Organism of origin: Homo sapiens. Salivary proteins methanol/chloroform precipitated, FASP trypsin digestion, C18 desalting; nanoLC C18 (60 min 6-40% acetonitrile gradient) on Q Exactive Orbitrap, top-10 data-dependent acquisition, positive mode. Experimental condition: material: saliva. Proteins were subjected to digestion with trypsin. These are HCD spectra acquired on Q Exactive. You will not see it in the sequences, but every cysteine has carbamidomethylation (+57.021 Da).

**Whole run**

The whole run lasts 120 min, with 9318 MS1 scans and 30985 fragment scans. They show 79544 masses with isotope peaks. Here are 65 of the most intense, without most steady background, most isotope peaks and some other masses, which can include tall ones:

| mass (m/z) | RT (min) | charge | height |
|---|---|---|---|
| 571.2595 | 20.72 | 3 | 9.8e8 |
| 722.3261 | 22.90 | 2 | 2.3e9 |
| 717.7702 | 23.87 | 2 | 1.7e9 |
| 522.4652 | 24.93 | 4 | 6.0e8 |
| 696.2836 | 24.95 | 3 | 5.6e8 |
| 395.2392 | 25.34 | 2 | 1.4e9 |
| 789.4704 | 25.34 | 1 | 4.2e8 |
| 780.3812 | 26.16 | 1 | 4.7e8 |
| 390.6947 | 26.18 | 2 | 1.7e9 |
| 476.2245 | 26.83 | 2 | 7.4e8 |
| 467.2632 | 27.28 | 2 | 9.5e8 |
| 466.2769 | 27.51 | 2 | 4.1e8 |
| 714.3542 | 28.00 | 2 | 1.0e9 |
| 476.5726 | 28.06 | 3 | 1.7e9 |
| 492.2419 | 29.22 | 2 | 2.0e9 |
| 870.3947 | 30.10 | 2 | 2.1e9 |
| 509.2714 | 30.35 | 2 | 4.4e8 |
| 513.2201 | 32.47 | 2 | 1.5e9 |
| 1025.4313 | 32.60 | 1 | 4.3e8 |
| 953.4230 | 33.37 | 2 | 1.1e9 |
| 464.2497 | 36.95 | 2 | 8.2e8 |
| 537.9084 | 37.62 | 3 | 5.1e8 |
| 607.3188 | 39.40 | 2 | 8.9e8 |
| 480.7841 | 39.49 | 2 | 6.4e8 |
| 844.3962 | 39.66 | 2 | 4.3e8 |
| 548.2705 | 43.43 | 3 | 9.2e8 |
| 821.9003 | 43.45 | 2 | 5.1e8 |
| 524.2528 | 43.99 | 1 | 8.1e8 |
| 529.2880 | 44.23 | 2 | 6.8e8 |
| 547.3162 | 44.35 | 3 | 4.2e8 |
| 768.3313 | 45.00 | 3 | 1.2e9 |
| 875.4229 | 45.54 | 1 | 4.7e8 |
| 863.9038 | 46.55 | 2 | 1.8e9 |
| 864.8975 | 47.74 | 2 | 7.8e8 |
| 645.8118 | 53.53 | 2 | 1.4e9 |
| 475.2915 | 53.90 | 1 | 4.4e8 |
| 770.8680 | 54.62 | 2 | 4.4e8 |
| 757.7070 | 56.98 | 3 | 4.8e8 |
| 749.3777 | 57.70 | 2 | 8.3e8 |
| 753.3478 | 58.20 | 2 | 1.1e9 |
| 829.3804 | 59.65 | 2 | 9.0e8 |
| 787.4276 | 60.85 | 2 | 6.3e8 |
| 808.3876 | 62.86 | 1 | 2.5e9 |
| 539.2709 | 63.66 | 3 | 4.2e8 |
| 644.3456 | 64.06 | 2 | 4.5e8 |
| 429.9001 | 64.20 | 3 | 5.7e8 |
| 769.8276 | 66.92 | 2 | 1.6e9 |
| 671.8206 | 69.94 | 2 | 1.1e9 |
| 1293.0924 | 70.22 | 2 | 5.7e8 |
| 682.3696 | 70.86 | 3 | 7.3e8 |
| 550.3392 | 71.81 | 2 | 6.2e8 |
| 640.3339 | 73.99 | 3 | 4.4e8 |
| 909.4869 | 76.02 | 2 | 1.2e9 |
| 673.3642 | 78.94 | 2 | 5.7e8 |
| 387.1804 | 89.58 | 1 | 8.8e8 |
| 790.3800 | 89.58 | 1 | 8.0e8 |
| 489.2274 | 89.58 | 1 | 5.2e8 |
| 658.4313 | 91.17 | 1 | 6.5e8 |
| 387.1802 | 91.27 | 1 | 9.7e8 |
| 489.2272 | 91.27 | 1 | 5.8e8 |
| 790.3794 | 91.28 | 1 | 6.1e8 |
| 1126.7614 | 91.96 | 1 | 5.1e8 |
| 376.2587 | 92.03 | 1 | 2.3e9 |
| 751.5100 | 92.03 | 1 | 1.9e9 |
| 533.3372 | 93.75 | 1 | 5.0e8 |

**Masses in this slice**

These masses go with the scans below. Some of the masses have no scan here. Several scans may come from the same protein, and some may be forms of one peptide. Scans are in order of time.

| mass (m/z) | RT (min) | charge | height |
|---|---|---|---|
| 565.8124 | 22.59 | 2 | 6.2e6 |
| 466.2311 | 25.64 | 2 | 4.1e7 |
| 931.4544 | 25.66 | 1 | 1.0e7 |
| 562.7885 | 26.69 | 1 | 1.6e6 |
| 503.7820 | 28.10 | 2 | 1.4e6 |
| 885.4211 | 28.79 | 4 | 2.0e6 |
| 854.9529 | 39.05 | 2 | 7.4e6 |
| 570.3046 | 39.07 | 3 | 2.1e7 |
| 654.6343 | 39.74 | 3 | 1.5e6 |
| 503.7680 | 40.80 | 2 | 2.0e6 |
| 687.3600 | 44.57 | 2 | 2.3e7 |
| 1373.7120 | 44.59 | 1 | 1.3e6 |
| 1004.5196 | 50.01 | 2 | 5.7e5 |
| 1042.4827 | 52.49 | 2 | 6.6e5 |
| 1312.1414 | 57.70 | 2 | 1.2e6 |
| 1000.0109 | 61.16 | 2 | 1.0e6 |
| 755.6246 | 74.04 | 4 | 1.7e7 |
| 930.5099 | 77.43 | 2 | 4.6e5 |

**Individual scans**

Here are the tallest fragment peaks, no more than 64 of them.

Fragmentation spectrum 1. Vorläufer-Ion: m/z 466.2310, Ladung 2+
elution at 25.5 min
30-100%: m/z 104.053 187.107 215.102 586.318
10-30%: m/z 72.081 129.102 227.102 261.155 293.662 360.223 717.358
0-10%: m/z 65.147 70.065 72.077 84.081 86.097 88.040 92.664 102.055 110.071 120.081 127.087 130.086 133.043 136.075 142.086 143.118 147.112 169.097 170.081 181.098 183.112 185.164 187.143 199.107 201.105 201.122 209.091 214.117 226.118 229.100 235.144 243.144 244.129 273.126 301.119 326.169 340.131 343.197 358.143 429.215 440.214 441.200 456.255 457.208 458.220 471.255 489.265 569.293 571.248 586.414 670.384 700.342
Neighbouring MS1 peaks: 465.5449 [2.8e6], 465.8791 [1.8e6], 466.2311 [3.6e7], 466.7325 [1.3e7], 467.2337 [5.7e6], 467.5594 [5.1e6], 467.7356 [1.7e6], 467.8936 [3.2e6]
Assigned peaks: 147.112 y(1) +K, 261.155 y(2) +N, 360.223 y(3) +V, 489.265 y(4) +E, 586.318 y(5) +P, 293.662 y(5) 2+, 717.358 y(6) +M, 215.102 b(2) +DV, 129.102 y(1)-H2O, 130.086 y(1)-NH3, 243.144 y(2)-H2O, 244.129 y(2)-NH3, 343.197 y(3)-NH3, 471.255 y(4)-H2O, 569.293 y(5)-NH3, 88.040 a(1), 187.107 a(2), 199.107 PE-CO internal, 201.105 MP-CO internal, 209.091 PE-H2O internal, 214.117 VN internal, 227.102 PE internal, 229.100 MP internal, 326.169 PEV internal, 340.131 MPE-H2O internal, 358.143 MPE internal, 440.214 PEVN internal, 457.208 VMPE internal, 70.065 imm. P, 72.081 imm. V, 84.081 imm. K-NH3, 102.055 imm. E, 104.053 imm. M
Plausible peptides:
1) DVMPEVNK (prob. 99%)

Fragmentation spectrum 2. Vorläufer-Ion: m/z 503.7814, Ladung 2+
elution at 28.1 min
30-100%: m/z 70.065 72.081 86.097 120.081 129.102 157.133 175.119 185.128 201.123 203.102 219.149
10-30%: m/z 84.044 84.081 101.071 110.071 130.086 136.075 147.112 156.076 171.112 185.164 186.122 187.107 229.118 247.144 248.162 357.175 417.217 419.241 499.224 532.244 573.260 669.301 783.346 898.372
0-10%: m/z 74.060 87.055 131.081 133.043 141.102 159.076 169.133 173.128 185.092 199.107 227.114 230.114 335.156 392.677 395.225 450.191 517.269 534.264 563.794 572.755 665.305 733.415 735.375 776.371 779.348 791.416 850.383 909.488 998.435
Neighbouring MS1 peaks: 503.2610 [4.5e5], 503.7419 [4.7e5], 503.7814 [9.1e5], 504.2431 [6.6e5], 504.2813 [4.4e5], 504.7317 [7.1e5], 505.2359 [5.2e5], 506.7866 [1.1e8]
Assigned peaks: 147.112 y(1) +K, 248.162 y(2) +T, 395.225 y(3) +F, 909.488 y(8), 199.107 b(2) +PT, 129.102 y(1)-H2O, 130.086 y(1)-NH3, 791.416 y(7)-NH3, 171.112 a(2), 70.065 imm. P, 72.081 imm. V, 74.060 imm. T, 84.081 imm. K-NH3, 86.097 imm. L/I, 87.055 imm. N, 120.081 imm. F
Plausible peptides:
1) PTNSIVFTK (prob. 55%)

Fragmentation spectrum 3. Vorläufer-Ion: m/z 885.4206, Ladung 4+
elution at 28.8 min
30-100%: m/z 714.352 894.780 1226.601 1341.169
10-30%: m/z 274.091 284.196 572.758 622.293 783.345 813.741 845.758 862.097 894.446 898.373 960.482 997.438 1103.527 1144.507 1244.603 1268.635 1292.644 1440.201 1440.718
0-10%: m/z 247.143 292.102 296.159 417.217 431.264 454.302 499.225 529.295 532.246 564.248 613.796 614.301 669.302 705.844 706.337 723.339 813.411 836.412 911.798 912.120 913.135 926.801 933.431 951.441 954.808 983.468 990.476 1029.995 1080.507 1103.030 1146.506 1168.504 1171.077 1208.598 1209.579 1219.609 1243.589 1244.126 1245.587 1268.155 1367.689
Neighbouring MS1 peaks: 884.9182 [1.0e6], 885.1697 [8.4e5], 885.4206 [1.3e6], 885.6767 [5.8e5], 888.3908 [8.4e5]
Assigned peaks: 417.217 y(3) +NQR, 532.246 y(4) +D, 669.302 y(5) +H, 783.345 y(6) +N, 898.373 y(7) +D, 997.438 y(8) +V, 499.225 y(8) 2+, 1144.507 y(9) +F, 572.758 y(9) 2+, 622.293 y(10) 2+ +V, 714.352 y(12) 2+ +AL, 564.248 y(9)-NH3 2+, 705.844 y(12)-NH3 2+, 284.196 ALV internal, 431.264 ALVF internal
Plausible peptides:
1) MSYLKN[Deamidated]WGEGWGFVPSDRALVFVDNHDNQR (prob. 70%)
2) MSYLKNWGEGWGFVPSDRALVFVDNHDNQR at M+1 (prob. 20%)

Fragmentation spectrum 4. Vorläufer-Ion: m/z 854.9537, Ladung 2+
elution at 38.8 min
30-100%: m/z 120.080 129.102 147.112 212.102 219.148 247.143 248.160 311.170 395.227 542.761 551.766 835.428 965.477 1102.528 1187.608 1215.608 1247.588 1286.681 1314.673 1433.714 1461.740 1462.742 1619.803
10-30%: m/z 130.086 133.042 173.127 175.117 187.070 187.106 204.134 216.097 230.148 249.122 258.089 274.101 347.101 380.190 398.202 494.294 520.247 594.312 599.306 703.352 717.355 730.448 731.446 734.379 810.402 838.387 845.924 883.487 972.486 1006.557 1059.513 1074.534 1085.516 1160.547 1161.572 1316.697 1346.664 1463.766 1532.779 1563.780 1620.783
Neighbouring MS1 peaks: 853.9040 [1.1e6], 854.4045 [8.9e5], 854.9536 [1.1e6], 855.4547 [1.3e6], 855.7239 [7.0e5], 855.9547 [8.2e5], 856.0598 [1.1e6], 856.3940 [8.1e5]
Assigned peaks: 147.112 y(1) +K, 248.160 y(2) +T, 395.227 y(3) +F, 494.294 y(4) +V, 1006.557 y(9), 1462.742 y(13), 247.143 b(2) +VF, 703.352 b(6), 1102.528 b(10), 551.766 b(10) 2+, 1215.608 b(11) +I, 1314.673 b(12) +V, 1461.740 b(13) +F, 129.102 y(1)-H2O, 130.086 y(1)-NH3, 230.148 y(2)-H2O, 1316.697 y(12)-NH3, 542.761 b(10)-H2O 2+, 599.306 b(11)-H2O 2+, 219.148 a(2), 1074.534 a(10), 1187.608 a(11), 1286.681 a(12), 187.070 EG internal, 216.097 TN internal, 249.122 FT internal, 120.080 imm. F
Plausible peptides:
1) VFEGNRPTNSIVFTK (prob. 99%)

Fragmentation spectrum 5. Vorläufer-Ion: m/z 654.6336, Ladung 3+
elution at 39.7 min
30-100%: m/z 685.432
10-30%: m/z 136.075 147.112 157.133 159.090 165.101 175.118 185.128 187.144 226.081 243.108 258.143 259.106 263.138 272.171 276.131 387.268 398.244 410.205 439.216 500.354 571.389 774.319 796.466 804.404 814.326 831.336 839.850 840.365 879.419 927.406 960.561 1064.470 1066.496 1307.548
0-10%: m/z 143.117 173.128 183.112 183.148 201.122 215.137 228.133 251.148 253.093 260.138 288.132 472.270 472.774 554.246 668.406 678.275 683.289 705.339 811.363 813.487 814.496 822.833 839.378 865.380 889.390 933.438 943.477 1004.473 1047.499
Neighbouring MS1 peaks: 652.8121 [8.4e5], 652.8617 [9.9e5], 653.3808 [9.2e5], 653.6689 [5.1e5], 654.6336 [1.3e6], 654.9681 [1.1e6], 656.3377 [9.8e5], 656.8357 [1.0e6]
Assigned peaks: 147.112 y(1) +K, 439.216 y(3) +YE, 554.246 y(4) +D, 683.289 y(5) +E, 814.326 y(6) +M, 927.406 y(7) +L, 1064.470 y(8) +H, 1307.548 y(10) +NE, 839.850 y(13) 2+ +NQE, 889.390 y(14) 2+ +V, 185.128 b(2) +LA, 398.244 b(4) +VN, 258.143 y(2)-H2O, 774.319 y(12)-NH3 2+, 831.336 y(13)-NH3 2+, 157.133 a(2), 136.075 imm. Y
Plausible peptides:
1) LAVNQENEHLMEDYEK (prob. 99%)

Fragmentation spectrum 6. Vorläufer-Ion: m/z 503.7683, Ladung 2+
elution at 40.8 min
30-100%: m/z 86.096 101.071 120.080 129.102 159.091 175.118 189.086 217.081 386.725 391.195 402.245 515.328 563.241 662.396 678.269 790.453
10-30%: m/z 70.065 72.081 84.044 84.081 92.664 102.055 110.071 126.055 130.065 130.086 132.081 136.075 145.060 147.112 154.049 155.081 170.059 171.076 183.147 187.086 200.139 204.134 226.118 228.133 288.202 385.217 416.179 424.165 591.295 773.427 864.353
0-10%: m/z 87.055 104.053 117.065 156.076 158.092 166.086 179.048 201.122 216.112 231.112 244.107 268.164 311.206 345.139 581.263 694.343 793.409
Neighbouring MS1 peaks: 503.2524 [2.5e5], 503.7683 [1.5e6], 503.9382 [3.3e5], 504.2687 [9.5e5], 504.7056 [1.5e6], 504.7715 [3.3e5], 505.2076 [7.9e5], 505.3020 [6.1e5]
Assigned peaks: 175.118 y(1) +R, 288.202 y(2) +L, 402.245 y(3) +N, 515.328 y(4) +I, 662.396 y(5) +F, 790.453 y(6) +Q, 217.081 b(2) +SE, 345.139 b(3) +Q, 158.092 y(1)-NH3, 385.217 y(3)-NH3, 773.427 y(6)-NH3, 189.086 a(2), 84.044 imm. E-H2O, 86.096 imm. L/I, 87.055 imm. N, 101.071 imm. Q, 102.055 imm. E, 120.080 imm. F
Plausible peptides:
1) SEQFINLR (prob. 99%)

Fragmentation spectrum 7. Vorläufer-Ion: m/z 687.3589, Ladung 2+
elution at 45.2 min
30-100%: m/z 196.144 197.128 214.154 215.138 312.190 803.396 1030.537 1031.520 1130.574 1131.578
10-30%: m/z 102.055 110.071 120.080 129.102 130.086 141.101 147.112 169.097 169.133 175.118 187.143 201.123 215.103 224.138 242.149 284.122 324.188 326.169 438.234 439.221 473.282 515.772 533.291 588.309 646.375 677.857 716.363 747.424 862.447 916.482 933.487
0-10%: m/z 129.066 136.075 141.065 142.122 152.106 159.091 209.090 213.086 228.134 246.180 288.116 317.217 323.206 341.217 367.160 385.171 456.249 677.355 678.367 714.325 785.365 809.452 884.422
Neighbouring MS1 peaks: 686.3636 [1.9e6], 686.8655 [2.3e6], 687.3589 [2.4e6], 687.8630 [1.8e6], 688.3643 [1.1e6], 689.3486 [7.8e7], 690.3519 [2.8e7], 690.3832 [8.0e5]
Assigned peaks: 147.112 y(1) +K, 246.180 y(2) +V, 317.217 y(3) +A, 533.291 y(5) +TD, 646.375 y(6) +I, 747.424 y(7) +T, 862.447 y(8) +D, 933.487 y(9) +A, 1030.537 y(10) +P, 515.772 y(10) 2+, 215.138 b(2) +LT, 129.102 y(1)-H2O, 130.086 y(1)-NH3, 197.128 b(2)-H2O, 326.169 b(3)-H2O, 187.143 a(2), 284.122 PAD internal, 288.116 ADT internal, 385.171 PADT internal, 102.055 imm. E
Plausible peptides:
1) LTEPADTITDAVK (prob. 99%)

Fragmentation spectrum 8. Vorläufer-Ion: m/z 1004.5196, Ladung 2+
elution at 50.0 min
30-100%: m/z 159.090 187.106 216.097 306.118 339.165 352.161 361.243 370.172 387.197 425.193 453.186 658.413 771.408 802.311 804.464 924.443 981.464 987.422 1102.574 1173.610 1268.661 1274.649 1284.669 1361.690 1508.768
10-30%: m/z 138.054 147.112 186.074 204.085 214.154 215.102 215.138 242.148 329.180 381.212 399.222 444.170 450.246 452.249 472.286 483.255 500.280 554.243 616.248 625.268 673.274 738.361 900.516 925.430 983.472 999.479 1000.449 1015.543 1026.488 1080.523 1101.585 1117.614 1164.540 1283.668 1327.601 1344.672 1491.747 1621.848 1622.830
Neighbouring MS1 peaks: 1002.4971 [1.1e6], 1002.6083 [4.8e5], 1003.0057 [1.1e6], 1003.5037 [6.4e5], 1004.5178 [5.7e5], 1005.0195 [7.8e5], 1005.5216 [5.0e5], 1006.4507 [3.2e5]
Assigned peaks: 147.112 y(1) +K, 361.243 y(3) +TI, 658.413 y(6) +PTV, 900.516 y(8) +NQ, 1015.543 y(9) +D, 1102.574 y(10) +S, 1173.610 y(11) +A, 1274.649 y(12) +T, 1361.690 y(13) +S, 1508.768 y(14) +F, 1621.848 y(15) +I, 387.197 b(3) +K[Carbamyl]SQ, 500.280 b(4) +I, 1344.672 y(13)-NH3, 1491.747 y(14)-NH3, 370.172 b(3)-NH3, 483.255 b(4)-NH3, 472.286 a(4), 329.180 SQI internal, 399.222 PTVT internal
Plausible peptides:
1) K[Carbamyl]SQIFSTASDNQPTVTIK (prob. 90%)

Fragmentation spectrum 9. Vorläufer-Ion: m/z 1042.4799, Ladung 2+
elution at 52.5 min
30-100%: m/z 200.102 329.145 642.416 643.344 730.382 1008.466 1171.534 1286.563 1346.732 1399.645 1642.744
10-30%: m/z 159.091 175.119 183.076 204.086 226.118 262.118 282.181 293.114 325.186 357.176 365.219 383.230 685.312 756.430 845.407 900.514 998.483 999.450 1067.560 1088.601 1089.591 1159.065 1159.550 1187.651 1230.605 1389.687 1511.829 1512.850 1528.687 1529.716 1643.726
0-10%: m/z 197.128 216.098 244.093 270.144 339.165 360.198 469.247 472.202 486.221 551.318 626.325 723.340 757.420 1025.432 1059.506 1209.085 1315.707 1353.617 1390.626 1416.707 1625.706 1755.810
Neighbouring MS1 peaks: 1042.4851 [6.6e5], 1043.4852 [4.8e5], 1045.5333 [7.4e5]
Assigned peaks: 175.119 y(1) +R, 360.198 y(3) +NA, 643.344 y(6) +PSV, 730.382 y(7) +S, 845.407 y(8) +D, 1008.466 y(9) +Y, 1171.534 y(10) +Y, 1286.563 y(11) +D, 1399.645 y(12) +L, 1528.687 y(13) +E, 1642.744 y(14) +N, 1755.810 y(15) +L, 200.102 b(2) +AQ, 329.145 b(3) +E, 685.312 b(6) +LNE, 1625.706 b(14), 626.325 y(6)-NH3, 183.076 b(2)-NH3, 216.098 NE-CO internal, 244.093 NE internal, 339.165 ELN-H2O internal, 357.176 ELN internal, 472.202 NELD internal, 486.221 ELNE internal
Plausible peptides:
1) AQELNELDYYDSPSVNAR (prob. 99%)

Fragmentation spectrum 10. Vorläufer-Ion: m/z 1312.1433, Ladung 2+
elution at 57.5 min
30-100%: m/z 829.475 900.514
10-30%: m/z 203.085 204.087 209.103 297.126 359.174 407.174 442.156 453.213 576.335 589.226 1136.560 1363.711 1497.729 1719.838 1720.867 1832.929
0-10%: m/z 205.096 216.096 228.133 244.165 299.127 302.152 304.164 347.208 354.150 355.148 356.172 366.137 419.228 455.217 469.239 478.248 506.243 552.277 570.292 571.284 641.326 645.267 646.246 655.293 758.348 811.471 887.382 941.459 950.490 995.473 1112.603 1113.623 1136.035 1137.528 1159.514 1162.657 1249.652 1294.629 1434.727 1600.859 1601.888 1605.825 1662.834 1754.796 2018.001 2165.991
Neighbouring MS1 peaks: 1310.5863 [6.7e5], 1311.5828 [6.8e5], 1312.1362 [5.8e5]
Assigned peaks: 900.514 y(8), 205.096 b(2) +GF, 302.152 b(3) +P, 359.174 b(4) +G, 995.473 b(18)-NH3 2+
Plausible peptides:
1) GFPGYMYTDLATIYERAGRVEGR at M+1 (prob. 45%)

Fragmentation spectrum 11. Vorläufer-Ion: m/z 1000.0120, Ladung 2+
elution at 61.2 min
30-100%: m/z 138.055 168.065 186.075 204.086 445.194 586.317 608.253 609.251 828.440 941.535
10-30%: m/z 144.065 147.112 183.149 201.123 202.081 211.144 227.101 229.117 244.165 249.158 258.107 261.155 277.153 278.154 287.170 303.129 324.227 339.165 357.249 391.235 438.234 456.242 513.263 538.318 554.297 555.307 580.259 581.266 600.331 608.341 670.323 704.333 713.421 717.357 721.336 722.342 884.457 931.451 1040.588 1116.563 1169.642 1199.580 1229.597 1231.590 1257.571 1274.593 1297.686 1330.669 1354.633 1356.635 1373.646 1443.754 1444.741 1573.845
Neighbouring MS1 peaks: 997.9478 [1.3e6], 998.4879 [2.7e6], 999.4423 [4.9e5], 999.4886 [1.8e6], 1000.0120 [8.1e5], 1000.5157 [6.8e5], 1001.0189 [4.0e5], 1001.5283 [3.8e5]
Assigned peaks: no ion series assigned
Plausible peptides: no peptide assigned

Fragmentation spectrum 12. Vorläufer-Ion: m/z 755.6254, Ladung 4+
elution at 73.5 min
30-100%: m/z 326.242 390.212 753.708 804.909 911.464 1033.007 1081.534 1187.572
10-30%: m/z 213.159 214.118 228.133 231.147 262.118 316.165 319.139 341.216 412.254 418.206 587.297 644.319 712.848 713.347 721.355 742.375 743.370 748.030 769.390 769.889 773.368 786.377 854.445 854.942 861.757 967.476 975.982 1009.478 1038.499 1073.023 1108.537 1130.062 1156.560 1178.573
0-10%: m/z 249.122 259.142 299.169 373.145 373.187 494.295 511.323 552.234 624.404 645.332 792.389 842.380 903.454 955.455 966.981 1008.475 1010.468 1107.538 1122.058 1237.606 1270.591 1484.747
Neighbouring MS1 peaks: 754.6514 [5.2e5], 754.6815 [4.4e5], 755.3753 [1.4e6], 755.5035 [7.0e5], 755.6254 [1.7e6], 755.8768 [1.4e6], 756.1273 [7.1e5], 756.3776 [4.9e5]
Assigned peaks: 773.368 y(5), 587.297 y(8) 2+ +PFR, 644.319 y(9) 2+ +N, 262.118 b(3) +GFG, 319.139 b(4) +G, 418.206 b(5) +V, 645.332 b(7) +QV, 911.464 y(6)-H2O, 1156.560 y(8)-NH3, 390.212 a(5)
Plausible peptides:
1) GFGGVQVSPPN[Deamidated]ENVAIYNPFRPWWER at M+2 (prob. 35%)
2) GFGGVQVSPPNEN[Deamidated]VAIYNPFRPWWER at M+2 (prob. 35%)
3) GFGGVQVSPPNENVAIYNPFRPWWER at M+3 (prob. 20%)

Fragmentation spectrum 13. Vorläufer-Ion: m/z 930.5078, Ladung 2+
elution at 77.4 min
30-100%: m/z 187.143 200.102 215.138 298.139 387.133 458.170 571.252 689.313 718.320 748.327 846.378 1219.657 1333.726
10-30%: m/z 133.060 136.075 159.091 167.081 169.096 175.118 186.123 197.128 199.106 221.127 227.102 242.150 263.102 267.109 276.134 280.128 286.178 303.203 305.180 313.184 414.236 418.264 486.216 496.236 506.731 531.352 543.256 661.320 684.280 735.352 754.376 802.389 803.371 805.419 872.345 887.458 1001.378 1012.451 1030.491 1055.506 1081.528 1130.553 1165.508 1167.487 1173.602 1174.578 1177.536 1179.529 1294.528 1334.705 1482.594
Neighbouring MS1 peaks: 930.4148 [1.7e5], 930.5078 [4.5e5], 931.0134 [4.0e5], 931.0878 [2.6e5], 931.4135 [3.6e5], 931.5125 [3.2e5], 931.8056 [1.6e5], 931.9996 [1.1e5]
Assigned peaks: 305.180 y(3) +ASK, 418.264 y(4) +I, 531.352 y(5) +I, 1219.657 y(11), 1333.726 y(12) +N, 215.138 b(2) +TL, 286.178 b(3) +A, 414.236 b(4) +Q, 197.128 b(2)-H2O, 187.143 a(2), 689.313 PES[Formyl]SLF internal
Plausible peptides:
1) TLAQLNPES[Formyl]SLFIIASK (prob. 45%)
2) TLAQLNPESS[Formyl]LFIIASK (prob. 45%)

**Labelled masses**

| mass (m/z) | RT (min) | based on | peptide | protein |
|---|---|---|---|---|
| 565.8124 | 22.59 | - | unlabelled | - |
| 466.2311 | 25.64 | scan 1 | DVMPEVNK | GPI |
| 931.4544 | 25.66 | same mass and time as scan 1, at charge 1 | DVMPEVNK | GPI |
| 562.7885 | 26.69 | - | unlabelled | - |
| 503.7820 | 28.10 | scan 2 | PTNSIVFTK (uncertain) | GPI, if the peptide is right |
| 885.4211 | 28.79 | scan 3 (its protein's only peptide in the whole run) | MSYLKN[Deamidated]WGEGWGFVPSDRALVFVDNHDNQR (uncertain) | AMY2A (rests on one peptide) |
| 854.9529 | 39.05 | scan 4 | VFEGNRPTNSIVFTK | GPI |
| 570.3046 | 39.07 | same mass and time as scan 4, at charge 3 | VFEGNRPTNSIVFTK | GPI |
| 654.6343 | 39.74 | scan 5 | LAVNQENEHLMEDYEK | ACTN4 |
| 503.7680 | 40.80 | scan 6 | SEQFINLR | CAPN1 |
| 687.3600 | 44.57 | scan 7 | LTEPADTITDAVK | KLK1 |
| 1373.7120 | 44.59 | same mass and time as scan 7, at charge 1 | LTEPADTITDAVK | KLK1 |
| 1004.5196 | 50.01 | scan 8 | K[Carbamyl]SQIFSTASDNQPTVTIK | HSPA5 |
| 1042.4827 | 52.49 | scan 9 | AQELNELDYYDSPSVNAR | ACTN1 |
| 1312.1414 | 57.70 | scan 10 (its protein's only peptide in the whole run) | GFPGYMYTDLATIYERAGRVEGR at M+1 (only a guess) | ATP6V1B2 (or a close relative), if the peptide is right (rests on one peptide) |
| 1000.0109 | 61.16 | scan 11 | unlabelled | - |
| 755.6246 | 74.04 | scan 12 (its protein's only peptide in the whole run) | GFGGVQVSPPN[Deamidated]ENVAIYNPFRPWWER at M+2 (uncertain) | AMY2A (rests on one peptide) |
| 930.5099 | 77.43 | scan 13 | TLAQLNPES[Formyl]SLFIIASK (site uncertain) | GPI |

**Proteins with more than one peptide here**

- Scans 1, 4 and 13: 3 peptides of Glucose-6-phosphate isomerase (GPI, P06744). These scans cover residues 117-124, 195-211 and 467-481 of its 558 residues. Scan 2 may belong here too.
- Scans 3 and 12: 2 peptides of Pancreatic alpha-amylase (AMY2A, P04746). These scans cover residues 51-76 and 289-318 of its 511 residues.